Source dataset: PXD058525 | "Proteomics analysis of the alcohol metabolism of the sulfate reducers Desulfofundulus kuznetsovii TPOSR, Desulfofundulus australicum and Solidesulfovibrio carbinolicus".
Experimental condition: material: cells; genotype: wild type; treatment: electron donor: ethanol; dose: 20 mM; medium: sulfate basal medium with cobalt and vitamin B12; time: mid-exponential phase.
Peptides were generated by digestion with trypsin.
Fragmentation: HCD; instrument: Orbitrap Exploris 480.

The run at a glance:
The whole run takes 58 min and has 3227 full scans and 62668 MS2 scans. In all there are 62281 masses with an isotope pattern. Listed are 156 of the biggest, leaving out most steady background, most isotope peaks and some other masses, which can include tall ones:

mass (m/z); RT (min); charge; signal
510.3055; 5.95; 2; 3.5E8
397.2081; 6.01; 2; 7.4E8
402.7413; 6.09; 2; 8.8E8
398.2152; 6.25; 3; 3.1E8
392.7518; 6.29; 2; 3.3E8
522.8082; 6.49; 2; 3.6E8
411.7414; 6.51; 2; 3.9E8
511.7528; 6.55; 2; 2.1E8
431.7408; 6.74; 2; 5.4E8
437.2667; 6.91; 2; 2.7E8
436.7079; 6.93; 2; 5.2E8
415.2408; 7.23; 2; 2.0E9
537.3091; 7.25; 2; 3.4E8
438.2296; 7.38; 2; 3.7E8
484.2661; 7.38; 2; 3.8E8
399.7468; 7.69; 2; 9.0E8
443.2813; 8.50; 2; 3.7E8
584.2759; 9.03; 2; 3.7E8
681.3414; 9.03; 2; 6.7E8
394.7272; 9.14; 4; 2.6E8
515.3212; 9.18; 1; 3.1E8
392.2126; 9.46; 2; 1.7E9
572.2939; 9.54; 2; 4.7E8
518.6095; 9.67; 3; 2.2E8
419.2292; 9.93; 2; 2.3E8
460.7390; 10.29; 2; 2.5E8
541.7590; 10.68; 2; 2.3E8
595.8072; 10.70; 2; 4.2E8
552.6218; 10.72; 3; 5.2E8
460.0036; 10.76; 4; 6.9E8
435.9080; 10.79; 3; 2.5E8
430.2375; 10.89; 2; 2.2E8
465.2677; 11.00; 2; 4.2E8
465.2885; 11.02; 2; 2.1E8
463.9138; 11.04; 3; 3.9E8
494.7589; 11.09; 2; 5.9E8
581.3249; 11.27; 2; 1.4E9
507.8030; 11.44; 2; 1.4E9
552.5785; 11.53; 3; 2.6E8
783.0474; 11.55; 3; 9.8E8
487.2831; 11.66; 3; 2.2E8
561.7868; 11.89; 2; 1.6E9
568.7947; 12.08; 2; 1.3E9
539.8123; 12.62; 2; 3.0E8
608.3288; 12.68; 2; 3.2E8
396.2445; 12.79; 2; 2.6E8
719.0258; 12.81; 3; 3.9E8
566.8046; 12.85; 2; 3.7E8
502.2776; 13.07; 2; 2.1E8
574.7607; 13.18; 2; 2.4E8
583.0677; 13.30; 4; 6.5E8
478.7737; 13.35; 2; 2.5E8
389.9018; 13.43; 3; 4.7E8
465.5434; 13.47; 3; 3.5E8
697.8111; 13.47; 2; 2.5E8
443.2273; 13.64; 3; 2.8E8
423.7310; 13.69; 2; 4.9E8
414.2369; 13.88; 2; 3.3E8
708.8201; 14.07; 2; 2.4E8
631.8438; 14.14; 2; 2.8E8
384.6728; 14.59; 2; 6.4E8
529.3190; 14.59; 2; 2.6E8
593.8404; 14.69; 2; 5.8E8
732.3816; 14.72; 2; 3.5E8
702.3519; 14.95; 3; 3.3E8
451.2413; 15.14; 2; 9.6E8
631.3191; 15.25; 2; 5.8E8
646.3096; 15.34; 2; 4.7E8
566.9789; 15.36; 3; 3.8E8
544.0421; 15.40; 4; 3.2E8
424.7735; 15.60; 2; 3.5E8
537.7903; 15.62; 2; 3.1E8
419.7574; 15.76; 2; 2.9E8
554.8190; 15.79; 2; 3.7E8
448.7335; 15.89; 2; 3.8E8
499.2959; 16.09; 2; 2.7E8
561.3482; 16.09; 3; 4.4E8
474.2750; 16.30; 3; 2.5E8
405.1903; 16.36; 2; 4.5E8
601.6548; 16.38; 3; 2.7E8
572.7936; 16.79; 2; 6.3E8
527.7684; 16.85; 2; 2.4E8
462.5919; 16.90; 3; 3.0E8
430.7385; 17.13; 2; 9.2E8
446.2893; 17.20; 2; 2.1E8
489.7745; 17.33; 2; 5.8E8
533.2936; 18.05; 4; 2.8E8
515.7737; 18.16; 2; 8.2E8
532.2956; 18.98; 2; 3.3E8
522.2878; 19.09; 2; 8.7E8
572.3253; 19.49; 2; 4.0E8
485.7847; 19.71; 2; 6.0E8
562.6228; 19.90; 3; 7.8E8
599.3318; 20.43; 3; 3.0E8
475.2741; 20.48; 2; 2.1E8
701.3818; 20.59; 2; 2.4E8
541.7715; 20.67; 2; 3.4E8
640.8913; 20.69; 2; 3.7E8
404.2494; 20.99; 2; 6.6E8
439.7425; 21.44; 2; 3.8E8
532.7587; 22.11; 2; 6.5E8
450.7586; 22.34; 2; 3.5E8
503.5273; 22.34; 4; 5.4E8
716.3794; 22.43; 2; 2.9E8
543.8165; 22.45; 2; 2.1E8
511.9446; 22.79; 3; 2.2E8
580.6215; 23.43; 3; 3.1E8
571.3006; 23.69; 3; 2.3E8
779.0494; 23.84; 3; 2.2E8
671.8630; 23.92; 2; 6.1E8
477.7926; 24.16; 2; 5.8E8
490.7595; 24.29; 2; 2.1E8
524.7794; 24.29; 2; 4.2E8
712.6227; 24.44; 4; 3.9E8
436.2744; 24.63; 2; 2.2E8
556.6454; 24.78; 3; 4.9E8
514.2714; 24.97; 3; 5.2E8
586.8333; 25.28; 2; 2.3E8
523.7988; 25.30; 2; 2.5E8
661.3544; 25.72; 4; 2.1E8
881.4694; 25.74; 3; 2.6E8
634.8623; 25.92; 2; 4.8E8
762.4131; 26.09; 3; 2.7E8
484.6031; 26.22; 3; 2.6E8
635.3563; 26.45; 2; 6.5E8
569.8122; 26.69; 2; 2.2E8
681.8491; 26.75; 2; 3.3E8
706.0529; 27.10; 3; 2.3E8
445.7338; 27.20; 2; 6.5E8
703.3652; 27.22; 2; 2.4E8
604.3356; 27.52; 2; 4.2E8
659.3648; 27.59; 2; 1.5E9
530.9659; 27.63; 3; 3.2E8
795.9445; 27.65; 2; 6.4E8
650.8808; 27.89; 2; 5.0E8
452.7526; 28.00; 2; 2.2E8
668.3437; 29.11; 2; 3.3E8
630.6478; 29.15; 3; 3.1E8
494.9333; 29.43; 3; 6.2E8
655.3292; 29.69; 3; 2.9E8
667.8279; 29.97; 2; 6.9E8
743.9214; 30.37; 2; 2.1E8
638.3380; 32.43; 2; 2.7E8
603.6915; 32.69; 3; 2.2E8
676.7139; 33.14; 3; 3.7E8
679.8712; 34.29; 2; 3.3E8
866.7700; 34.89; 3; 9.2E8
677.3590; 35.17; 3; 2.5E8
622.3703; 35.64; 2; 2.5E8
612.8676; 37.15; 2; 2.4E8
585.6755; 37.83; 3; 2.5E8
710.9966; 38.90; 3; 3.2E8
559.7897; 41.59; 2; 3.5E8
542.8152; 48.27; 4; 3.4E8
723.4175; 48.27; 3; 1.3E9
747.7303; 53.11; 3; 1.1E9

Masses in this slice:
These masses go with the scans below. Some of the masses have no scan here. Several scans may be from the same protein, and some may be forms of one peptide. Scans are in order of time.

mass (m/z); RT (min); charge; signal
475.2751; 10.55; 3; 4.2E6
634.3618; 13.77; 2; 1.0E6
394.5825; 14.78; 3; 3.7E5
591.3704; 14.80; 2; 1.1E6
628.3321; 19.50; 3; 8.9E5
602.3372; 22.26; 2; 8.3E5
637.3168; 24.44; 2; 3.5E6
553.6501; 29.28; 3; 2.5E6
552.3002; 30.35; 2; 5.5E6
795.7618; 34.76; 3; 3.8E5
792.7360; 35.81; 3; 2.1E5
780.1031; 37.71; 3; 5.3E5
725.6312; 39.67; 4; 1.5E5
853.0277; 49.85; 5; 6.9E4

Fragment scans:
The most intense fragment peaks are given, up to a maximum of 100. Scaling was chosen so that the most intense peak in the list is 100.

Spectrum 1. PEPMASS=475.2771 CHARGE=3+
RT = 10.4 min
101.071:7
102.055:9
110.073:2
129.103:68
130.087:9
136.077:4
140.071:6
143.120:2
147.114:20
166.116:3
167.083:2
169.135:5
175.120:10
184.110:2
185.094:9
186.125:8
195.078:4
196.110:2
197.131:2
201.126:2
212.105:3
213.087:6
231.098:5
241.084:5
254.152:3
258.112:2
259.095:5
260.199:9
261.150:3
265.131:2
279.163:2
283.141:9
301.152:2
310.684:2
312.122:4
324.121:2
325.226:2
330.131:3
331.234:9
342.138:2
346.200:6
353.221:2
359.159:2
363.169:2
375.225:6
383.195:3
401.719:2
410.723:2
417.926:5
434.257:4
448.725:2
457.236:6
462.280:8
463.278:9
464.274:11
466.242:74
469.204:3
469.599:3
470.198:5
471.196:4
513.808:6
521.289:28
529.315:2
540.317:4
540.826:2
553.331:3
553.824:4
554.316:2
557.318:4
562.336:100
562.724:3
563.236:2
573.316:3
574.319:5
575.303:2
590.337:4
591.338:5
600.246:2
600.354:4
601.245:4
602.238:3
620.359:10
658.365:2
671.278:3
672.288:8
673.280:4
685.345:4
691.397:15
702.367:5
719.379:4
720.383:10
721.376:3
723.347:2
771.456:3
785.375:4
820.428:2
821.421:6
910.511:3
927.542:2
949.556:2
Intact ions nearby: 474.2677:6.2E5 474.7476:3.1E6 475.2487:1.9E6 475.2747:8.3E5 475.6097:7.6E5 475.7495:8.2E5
Fragment matches: 175.120 y1 +R | 166.116 y2 2+ +R | 557.318 y4 +PE | 279.163 y4 2+ | 658.365 y5 +T | 771.456 y6 +L | 927.542 y8 +GV | 464.274 y8 2+ | 513.808 y9 2+ +V | 562.336 y10 2+ +P | 375.225 y10 3+ | 417.926 y11 3+ +K | 301.152 b3 +DGK | 434.257 b9 2+ | 910.511 y8-NH3 | 553.331 y10-H2O 2+ | 553.824 y10-NH3 2+ | 283.141 b3-H2O | 469.599 p-NH3 3+ | 254.152 int. PVG | 325.226 int. KPV | 353.221 int. PVGV | 102.055 imm(E)
Best match: DGKPVGVLTPERR, 99%
From: Cytochrome C biogenesis protein CcmF (C3Y92_10830, A0A4P6I1M4, Solidesulfovibrio carbinolicus)
Probable second peptide in the scan: QTEQMALK (2+), giving 147.114 y1 | 260.199 y2 | 331.234 y3 | 359.159 b3 | 462.280 y4 | 590.337 y5 | 719.379 y6 | 820.428 y7

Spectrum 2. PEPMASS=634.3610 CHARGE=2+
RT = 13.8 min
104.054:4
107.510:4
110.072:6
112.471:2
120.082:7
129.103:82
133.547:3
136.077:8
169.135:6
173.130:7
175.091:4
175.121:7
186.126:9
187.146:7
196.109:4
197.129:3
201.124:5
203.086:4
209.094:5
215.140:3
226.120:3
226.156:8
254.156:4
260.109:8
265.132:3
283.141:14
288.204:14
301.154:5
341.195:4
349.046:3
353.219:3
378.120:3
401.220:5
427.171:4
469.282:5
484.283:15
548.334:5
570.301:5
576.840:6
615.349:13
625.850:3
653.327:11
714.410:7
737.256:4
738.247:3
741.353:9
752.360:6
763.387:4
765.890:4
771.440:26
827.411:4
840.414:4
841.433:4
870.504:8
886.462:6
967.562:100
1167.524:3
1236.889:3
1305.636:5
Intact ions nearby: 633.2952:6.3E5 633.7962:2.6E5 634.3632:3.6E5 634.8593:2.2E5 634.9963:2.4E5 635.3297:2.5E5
Relative to scan 1, this peptide measures about 156.10 Da lighter. Recurring here: that scan's b3 and y1. Moved by the same mass, divided by the ion's charge: that scan's y4 to 401.220 (y3 here), y6 to 615.349 (y5 here), y8 to 771.440 (y7 here), y10 2+ to 484.283 (y9 2+ here).
Fragment matches: 175.121 y1 +R | 401.220 y3 +PE | 615.349 y5 +LT | 714.410 y6 +V | 771.440 y7 +G | 870.504 y8 +V | 967.562 y9 +P | 484.283 y9 2+ | 548.334 y10 2+ +K | 576.840 y11 2+ +G | 301.154 b3 +DGK | 283.141 b3-H2O | 625.850 p-NH3 2+ | 169.135 int. PV-CO | 186.126 int. GK | 187.146 int. LT-CO | 197.129 int. PV | 215.140 int. LT | 226.156 int. KP | 353.219 int. PVGV
Best match: DGKPVGVLTPER, 99%
From: Cytochrome C biogenesis protein CcmF (C3Y92_10830, A0A4P6I1M4, Solidesulfovibrio carbinolicus)

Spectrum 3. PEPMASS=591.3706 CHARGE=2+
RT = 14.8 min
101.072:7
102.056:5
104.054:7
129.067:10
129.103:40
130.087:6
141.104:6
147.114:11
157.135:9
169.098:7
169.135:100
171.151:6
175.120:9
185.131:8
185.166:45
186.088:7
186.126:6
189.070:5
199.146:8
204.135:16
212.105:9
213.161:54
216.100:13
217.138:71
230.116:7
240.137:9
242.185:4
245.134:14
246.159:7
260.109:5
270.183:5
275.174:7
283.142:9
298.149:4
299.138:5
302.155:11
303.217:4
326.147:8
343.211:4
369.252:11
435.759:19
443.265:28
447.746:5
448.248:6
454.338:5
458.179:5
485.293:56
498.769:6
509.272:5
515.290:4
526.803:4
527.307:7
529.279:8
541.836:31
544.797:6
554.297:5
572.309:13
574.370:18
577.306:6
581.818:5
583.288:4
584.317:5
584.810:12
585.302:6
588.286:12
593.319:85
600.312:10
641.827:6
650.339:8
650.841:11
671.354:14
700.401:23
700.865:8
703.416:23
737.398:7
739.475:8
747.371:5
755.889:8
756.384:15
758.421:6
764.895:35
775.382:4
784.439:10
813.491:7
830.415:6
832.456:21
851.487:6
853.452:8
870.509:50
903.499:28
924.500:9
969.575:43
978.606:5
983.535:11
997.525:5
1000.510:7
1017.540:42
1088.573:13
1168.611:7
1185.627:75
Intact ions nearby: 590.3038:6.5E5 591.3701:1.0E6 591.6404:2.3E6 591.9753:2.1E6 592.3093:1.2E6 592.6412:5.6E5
Fragment matches: 147.114 y1 +K | 204.135 y2 +G | 275.174 y3 +A | 443.265 y5 +PA | 572.309 y6 +E | 700.401 y7 +K | 813.491 y8 +L | 870.509 y9 +G | 435.759 y9 2+ | 969.575 y10 +V | 485.293 y10 2+ | 541.836 y11 2+ +L | 213.161 b2 +VL | 369.252 b4 +VG | 739.475 b7 +LKE | 978.606 b10 +PAA | 129.103 y1-H2O | 130.087 y1-NH3 | 186.126 y2-H2O | 554.297 y6-H2O | 185.166 a2 | 240.137 int. PAA | 270.183 int. LVG | 102.056 imm(E)
Best match: VLVGLKEPAAGK, 99%
From: Polyamine ABC transporter ATP-binding protein (C3Y92_05455, A0A4P6HI47, Solidesulfovibrio carbinolicus)
Probable second peptide in the scan: LMGATNPANAEEGTIRK (3+), giving 245.134 b2 | 302.155 b3 | 303.217 y2 | 574.370 y5 | 588.286 b6 | 703.416 y6 | 832.456 y7 | 903.499 y8 | 1017.540 y9 | 1088.573 y10 | 1185.627 y11

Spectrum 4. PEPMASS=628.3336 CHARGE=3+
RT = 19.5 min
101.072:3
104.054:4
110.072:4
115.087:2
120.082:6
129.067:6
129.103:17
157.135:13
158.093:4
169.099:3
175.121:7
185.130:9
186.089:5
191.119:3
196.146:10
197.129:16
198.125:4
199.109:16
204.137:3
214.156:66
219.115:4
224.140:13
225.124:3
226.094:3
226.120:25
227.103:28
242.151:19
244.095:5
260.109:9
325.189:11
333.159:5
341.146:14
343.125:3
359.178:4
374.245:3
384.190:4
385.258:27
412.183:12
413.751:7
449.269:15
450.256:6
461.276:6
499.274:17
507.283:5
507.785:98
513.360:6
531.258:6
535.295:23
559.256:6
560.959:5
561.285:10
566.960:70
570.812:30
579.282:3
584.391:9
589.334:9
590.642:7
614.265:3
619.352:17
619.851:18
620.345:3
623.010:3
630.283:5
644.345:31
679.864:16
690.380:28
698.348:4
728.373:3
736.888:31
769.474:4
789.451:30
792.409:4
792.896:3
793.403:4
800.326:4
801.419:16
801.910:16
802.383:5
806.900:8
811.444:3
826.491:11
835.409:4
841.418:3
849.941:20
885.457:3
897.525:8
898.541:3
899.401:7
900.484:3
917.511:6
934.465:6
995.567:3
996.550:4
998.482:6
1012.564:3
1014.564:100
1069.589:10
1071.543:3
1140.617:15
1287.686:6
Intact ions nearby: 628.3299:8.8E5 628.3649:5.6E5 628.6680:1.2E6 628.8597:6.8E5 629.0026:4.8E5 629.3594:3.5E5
Fragment matches: 175.121 y1 +R | 385.258 y3 +PL | 513.360 y4 +K | 584.391 y5 +A | 769.474 y7 +GQ | 826.491 y8 +G | 413.751 y8 2+ | 897.525 y9 +A | 449.269 y9 2+ | 1012.564 y10 +D | 1069.589 y11 +G | 535.295 y11 2+ | 1140.617 y12 +A | 570.812 y12 2+ | 1287.686 y13 +F | 644.345 y13 2+ | 679.864 y14 2+ +A | 736.888 y15 2+ +N | 801.419 y16 2+ +E | 849.941 y17 2+ +P | 566.960 y17 3+ | 885.457 y18 2+ +A | 590.642 y18 3+ | 185.130 b2 +LA | 158.093 y1-NH3 | 728.373 y15-NH3 2+ | 792.409 y16-H2O 2+ | 792.896 y16-NH3 2+ | 841.418 y17-NH3 2+ | 579.282 b6-NH3 | 157.135 a2 | 186.089 int. AGG | 244.095 int. AGD | 333.159 int. NAF | 341.146 int. PEN | 412.183 int. APEN | 559.256 int. PENAF | 101.072 imm(Q) | 120.082 imm(F) | 793.403 y16-NH3 2+ 13C
Best match: LAPENAFAGDAGGQAKPLR, 99%
From: Uncharacterized protein (C3Y92_10505, A0A4P6HK91, Solidesulfovibrio carbinolicus)
Probable second peptide in the scan: QIPQVTGASGLGK (2+), giving 204.137 y2 | 242.151 b2 | 374.245 y4 | 461.276 y5 | 589.334 y7 | 690.380 y8 | 789.451 y9 | 917.511 y10 | 1014.564 y11

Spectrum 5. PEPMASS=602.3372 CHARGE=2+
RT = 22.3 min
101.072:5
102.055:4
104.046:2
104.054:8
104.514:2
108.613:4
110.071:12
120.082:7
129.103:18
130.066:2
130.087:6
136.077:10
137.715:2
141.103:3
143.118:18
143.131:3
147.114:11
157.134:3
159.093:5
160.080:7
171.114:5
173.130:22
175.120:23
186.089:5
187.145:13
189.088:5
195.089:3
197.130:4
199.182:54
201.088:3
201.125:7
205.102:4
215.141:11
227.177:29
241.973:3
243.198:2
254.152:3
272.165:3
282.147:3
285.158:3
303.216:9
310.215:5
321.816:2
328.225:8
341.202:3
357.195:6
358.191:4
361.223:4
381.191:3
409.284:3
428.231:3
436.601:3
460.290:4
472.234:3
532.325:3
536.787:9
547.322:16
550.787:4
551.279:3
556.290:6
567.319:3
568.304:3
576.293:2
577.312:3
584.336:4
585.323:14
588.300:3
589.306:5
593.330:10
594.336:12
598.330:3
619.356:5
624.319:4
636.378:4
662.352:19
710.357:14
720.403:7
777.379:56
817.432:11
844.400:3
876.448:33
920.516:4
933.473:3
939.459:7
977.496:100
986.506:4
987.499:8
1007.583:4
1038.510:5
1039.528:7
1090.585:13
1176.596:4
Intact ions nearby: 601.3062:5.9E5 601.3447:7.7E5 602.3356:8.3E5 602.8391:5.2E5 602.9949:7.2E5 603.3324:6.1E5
Fragment matches: 175.120 y1 +R | 361.223 y3 +SV | 460.290 y4 +V | 547.322 y5 +S | 662.352 y6 +D | 777.379 y7 +D | 876.448 y8 +V | 977.496 y9 +T | 1090.585 y10 +L | 227.177 b2 +IL | 328.225 b3 +T | 536.787 y10-H2O 2+ | 310.215 b3-H2O | 409.284 b4-H2O | 199.182 a2 | 593.330 p-H2O 2+ | 173.130 int. TV-CO | 187.145 int. LT-CO | 197.130 int. LT-H2O | 201.125 int. TV | 215.141 int. LT
Best match: ILTVDDSVSVR, 99%
From: Two-component system response regulator (C3Y92_11890, A0A4P6HL13, Solidesulfovibrio carbinolicus)
Probable second peptide in the scan: QGLAELTSSSLTSGTAKR (3+), giving 186.089 b2 | 303.216 y2 | 532.325 y5 | 619.356 y6 | 720.403 y7 | 920.516 y9

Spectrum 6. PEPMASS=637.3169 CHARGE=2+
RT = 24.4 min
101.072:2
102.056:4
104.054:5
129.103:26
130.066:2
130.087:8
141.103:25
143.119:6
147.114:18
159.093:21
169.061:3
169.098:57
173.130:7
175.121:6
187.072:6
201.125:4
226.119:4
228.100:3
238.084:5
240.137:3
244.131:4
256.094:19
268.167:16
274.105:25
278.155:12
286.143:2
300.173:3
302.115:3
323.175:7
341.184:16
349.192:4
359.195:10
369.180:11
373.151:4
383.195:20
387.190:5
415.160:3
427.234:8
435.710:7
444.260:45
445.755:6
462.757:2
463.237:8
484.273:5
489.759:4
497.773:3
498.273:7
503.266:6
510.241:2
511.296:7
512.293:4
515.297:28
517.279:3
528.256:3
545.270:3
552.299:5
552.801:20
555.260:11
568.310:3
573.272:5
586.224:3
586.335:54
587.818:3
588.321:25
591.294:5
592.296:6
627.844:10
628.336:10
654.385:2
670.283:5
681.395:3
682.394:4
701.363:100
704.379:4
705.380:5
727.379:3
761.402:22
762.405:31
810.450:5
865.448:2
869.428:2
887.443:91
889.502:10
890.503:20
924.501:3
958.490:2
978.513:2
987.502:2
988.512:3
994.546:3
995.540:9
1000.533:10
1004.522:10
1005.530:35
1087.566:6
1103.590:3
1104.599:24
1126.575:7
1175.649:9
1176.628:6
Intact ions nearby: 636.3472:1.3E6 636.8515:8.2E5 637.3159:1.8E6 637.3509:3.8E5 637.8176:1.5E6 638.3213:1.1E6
Fragment matches: 175.121 y1 +R | 444.260 y4 +PAT | 515.297 y5 +A | 586.335 y6 +A | 701.363 y7 +D | 887.443 y8 +W | 1000.533 y9 +L | 1087.566 y10 +S | 187.072 b2 +EG | 274.105 b3 +S | 387.190 b4 +L | 573.272 b5 +W | 427.234 y4-NH3 | 498.273 y5-NH3 | 869.428 y8-H2O | 435.710 y8-NH3 2+ | 1126.575 y11-H2O | 169.061 b2-H2O | 256.094 b3-H2O | 369.180 b4-H2O | 555.260 b5-H2O | 670.283 b6-H2O | 102.056 a1 | 359.195 a4 | 141.103 int. AP-CO | 169.098 int. AP | 173.130 int. SL-CO | 201.125 int. SL | 240.137 int. AAP | 300.173 int. LW | 302.115 int. WD | 341.184 int. APAT | 373.151 int. WDA | 159.093 imm(W)
Best match: EGSLWDAAPATR, 99%
From: Polyamine ABC transporter ATP-binding protein (C3Y92_05455, A0A4P6HI47, Solidesulfovibrio carbinolicus)

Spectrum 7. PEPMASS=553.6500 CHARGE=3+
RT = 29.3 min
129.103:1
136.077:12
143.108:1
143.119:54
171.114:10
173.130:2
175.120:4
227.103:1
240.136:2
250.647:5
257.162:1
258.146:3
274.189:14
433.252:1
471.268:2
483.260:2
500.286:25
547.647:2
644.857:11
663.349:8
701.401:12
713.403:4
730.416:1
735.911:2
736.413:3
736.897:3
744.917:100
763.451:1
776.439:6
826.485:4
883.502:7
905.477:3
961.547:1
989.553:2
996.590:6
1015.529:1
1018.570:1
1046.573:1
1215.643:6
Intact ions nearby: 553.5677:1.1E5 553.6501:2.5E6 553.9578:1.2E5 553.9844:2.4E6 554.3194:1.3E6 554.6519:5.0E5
Fragment matches: 175.120 y1 +R | 274.189 y2 +V | 500.286 y4 +PE | 250.647 y4 2+ | 663.349 y5 +Y | 776.439 y6 +L | 905.477 y7 +E | 1018.570 y8 +L | 644.857 y10 2+ +NR | 701.401 y11 2+ +L | 744.917 y12 2+ +S | 171.114 b2 +GI | 258.146 b3 +S | 883.502 b8 | 996.590 b9 +L | 257.162 y2-NH3 | 483.260 y4-NH3 | 735.911 y12-H2O 2+ | 240.136 b3-H2O | 433.252 b8-H2O 2+ | 143.119 a2 | 547.647 p-H2O 3+ | 227.103 int. PE | 471.268 int. SLNR | 136.077 imm(Y) | 736.413 y12-H2O 2+ 13C
Best match: GISLNRLELYPEVR, 99%
From: Haloacid dehalogenase (C3Y92_09355, A0A4P6HQC1, Solidesulfovibrio carbinolicus)

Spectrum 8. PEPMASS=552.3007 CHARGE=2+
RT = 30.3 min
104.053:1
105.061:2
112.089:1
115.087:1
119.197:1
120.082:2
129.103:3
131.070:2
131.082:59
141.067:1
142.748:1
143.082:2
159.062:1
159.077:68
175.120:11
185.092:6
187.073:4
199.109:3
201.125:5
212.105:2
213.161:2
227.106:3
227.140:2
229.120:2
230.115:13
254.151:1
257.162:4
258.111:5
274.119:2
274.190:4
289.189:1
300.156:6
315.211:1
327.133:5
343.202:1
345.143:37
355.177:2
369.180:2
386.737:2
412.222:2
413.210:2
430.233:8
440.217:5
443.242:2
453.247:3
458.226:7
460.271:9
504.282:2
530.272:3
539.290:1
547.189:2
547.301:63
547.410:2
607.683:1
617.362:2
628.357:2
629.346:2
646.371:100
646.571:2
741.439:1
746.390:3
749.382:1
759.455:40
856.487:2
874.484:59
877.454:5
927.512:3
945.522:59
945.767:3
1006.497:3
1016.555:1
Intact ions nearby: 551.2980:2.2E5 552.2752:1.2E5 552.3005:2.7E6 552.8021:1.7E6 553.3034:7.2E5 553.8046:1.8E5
Fragment matches: 175.120 y1 +R | 274.190 y2 +V | 460.271 y3 +W | 547.301 y4 +S | 646.371 y5 +V | 759.455 y6 +I | 874.484 y7 +D | 945.522 y8 +A | 1016.555 y9 +A | 159.077 b2 +SA | 230.115 b3 +A | 345.143 b4 +D | 458.226 b5 +I | 257.162 y2-NH3 | 443.242 y3-NH3 | 530.272 y4-NH3 | 628.357 y5-H2O | 629.346 y5-NH3 | 741.439 y6-H2O | 927.512 y8-H2O | 141.067 b2-H2O | 212.105 b3-H2O | 327.133 b4-H2O | 440.217 b5-H2O | 539.290 b6-H2O | 131.082 a2 | 430.233 a5 | 115.087 int. AA-CO | 143.082 int. AA | 187.073 int. AD | 201.125 int. DI-CO | 213.161 int. IV | 229.120 int. DI | 258.111 int. AAD | 274.119 int. SW | 300.156 int. ADI | 112.089 imm(R-NH3)
Best match: SAADIVSWVR, 99%
From: Thioredoxin TrxC (C3Y92_00960, A0A4P6HFQ5, Solidesulfovibrio carbinolicus)

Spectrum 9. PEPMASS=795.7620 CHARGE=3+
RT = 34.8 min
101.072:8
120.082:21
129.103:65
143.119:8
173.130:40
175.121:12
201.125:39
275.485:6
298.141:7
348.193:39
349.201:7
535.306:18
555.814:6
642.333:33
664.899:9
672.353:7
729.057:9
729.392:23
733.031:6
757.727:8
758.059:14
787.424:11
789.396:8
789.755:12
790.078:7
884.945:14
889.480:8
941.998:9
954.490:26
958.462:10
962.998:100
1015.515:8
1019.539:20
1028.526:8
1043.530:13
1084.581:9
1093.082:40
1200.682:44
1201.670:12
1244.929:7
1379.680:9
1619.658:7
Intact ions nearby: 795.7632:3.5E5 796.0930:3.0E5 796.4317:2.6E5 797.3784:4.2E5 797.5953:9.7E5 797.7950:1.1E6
Fragment matches: 175.121 y1 +R | 535.306 y8 2+ | 962.998 y16 2+ | 1019.539 y17 2+ +L | 1093.082 y18 2+ +F | 729.057 y18 3+ | 201.125 b2 +TV | 348.193 b3 +F | 954.490 y16-NH3 2+ | 173.130 a2 | 789.755 p-H2O 3+ | 790.078 p-NH3 3+ | 298.141 int. PEA | 120.082 imm(F)
Best match: TVFLPEAVWASDRPGREWLR, 90%
From: Uncharacterized protein (C3Y92_10505, A0A4P6HK91, Solidesulfovibrio carbinolicus)

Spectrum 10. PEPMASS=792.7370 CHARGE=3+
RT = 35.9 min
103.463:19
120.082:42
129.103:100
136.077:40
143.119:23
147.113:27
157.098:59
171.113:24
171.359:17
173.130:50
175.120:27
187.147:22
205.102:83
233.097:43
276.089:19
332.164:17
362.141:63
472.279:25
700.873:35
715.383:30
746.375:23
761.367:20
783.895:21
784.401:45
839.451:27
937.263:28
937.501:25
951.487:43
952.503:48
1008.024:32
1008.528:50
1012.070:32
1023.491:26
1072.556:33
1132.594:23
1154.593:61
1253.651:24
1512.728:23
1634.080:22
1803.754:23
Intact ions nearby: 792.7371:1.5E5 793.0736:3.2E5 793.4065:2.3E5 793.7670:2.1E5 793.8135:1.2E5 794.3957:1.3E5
Fragment matches: 147.113 y1 +K | 951.487 y16 2+ | 1008.024 y17 2+ +I | 1072.556 y18 2+ +E | 233.097 b2 +TM | 362.141 b3 +E | 129.103 y1-H2O | 205.102 a2 | 120.082 imm(F) | 1008.528 y17 2+ 13C
Best match: TMEIGGFKLTFKDLEFEENK, 90%
From: Cytochrome C biogenesis protein CcmF (C3Y92_10830, A0A4P6I1M4, Solidesulfovibrio carbinolicus)

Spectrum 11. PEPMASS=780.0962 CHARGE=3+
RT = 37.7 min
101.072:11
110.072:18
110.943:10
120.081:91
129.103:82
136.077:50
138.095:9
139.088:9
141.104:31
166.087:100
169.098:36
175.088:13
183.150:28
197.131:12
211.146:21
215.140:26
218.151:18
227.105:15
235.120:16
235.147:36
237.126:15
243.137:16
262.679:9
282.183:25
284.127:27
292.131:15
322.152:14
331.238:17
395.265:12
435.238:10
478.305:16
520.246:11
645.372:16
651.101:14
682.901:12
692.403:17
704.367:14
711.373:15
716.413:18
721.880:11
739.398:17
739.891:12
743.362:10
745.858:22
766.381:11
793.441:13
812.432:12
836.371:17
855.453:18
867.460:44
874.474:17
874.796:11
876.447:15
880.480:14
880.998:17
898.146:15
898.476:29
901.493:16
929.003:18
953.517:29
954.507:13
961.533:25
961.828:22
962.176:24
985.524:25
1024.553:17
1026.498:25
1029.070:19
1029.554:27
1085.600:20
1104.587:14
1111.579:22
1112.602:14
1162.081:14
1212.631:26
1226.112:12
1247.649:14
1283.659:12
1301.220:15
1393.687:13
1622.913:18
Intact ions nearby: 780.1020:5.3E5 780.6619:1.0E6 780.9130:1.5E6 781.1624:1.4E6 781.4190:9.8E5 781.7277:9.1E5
Fragment matches: 218.151 y2 +AK | 331.238 y3 +L | 478.305 y4 +F | 692.403 y6 +DV | 953.517 y8 +NF | 1024.553 y9 +A | 1111.579 y10 +S | 1212.631 y11 +T | 880.480 y16 2+ | 929.003 y17 2+ +P | 1029.070 y19 2+ +LS | 1085.600 y20 2+ +I | 169.098 b2 +AP | 282.183 b3 +I | 395.265 b4 +L | 716.413 b7 +SPH | 129.103 y1-H2O | 141.104 a2 | 322.152 int. SPH | 435.238 int. LSPH | 645.372 int. PILSPH | 110.072 imm(H) | 120.081 imm(F)
Best match: APILSPHPVTLTSANFDVFLAK, 90%
From: Thioredoxin TrxC (C3Y92_00960, A0A4P6HFQ5, Solidesulfovibrio carbinolicus)

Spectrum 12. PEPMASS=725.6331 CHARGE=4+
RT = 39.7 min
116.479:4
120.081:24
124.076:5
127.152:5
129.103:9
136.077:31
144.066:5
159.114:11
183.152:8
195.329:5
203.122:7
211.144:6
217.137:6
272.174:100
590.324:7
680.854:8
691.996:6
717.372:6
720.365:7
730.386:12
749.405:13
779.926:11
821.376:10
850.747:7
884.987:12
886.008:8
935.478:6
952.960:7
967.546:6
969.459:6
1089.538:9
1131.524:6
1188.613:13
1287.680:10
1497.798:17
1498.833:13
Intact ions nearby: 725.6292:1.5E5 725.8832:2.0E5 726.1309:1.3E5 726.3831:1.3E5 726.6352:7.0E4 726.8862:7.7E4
Fragment matches: 272.174 y2 +PR | 680.854 y12 2+ | 730.386 y13 2+ +V | 779.926 y14 2+ +V | 884.987 y16 2+ +PI | 590.324 y16 3+ | 821.376 b7 | 1131.524 b9 +FY | 203.122 a2 | 183.152 int. PI-CO | 211.144 int. PI | 120.081 imm(F) | 136.077 imm(Y)
Best match: MVGIEQYFYPIVVSGDLGYRKPDPR, 90%
From: Haloacid dehalogenase (C3Y92_09355, A0A4P6HQC1, Solidesulfovibrio carbinolicus)

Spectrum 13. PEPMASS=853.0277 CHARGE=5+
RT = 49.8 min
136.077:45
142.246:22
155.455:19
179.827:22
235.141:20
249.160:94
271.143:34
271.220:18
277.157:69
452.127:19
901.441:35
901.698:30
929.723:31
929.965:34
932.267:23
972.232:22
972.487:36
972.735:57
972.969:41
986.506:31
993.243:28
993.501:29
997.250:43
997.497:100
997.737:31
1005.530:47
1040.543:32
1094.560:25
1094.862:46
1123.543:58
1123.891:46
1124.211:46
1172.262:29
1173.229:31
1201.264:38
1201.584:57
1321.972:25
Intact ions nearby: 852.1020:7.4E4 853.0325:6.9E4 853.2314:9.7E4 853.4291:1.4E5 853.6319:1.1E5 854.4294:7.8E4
Fragment matches: -
Best match: unknown

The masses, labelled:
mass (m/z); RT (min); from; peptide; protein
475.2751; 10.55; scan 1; DGKPVGVLTPERR; Cytochrome C biogenesis protein CcmF (A0A4P6I1M4)
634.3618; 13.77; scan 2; DGKPVGVLTPER; Cytochrome C biogenesis protein CcmF (A0A4P6I1M4)
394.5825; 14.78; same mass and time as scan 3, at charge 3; VLVGLKEPAAGK; Polyamine ABC transporter ATP-binding protein (A0A4P6HI47)
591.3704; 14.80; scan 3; VLVGLKEPAAGK; Polyamine ABC transporter ATP-binding protein (A0A4P6HI47)
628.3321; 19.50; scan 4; LAPENAFAGDAGGQAKPLR; Uncharacterized protein (A0A4P6HK91)
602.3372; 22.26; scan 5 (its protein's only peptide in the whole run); ILTVDDSVSVR; Two-component system response regulator (A0A4P6HL13) (rests on one peptide)
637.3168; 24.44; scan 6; EGSLWDAAPATR; Polyamine ABC transporter ATP-binding protein (A0A4P6HI47)
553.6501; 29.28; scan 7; GISLNRLELYPEVR; Haloacid dehalogenase (A0A4P6HQC1)
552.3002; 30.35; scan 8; SAADIVSWVR; Thioredoxin TrxC (A0A4P6HFQ5)
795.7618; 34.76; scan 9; TVFLPEAVWASDRPGREWLR; Uncharacterized protein (A0A4P6HK91)
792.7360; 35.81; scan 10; TMEIGGFKLTFKDLEFEENK; Cytochrome C biogenesis protein CcmF (A0A4P6I1M4)
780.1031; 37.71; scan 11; APILSPHPVTLTSANFDVFLAK; Thioredoxin TrxC (A0A4P6HFQ5)
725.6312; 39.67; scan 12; MVGIEQYFYPIVVSGDLGYRKPDPR; Haloacid dehalogenase (A0A4P6HQC1)
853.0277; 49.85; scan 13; unassigned; -

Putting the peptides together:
- Scans 1, 2 and 10: 3 peptides of Cytochrome C biogenesis protein CcmF (C3Y92_10830, A0A4P6I1M4, Solidesulfovibrio carbinolicus). These scans cover residues 514-533 and 547-559 of its 630 residues.
- Scans 3 and 6: 2 peptides of Polyamine ABC transporter ATP-binding protein (C3Y92_05455, A0A4P6HI47, Solidesulfovibrio carbinolicus). These scans cover residues 65-76 and 81-92 of its 269 residues.
- Scans 4 and 9: 2 peptides of Uncharacterized protein (C3Y92_10505, A0A4P6HK91, Solidesulfovibrio carbinolicus). These scans cover residues 252-290 of its 329 residues.
- Scans 7 and 12: 2 peptides of Haloacid dehalogenase (C3Y92_09355, A0A4P6HQC1, Solidesulfovibrio carbinolicus). These scans cover residues 107-120 and 149-173 of its 248 residues.
- Scans 8 and 11: 2 peptides of Thioredoxin TrxC (C3Y92_00960, A0A4P6HFQ5, Solidesulfovibrio carbinolicus). These scans cover residues 36-57 and 134-143 of its 146 residues.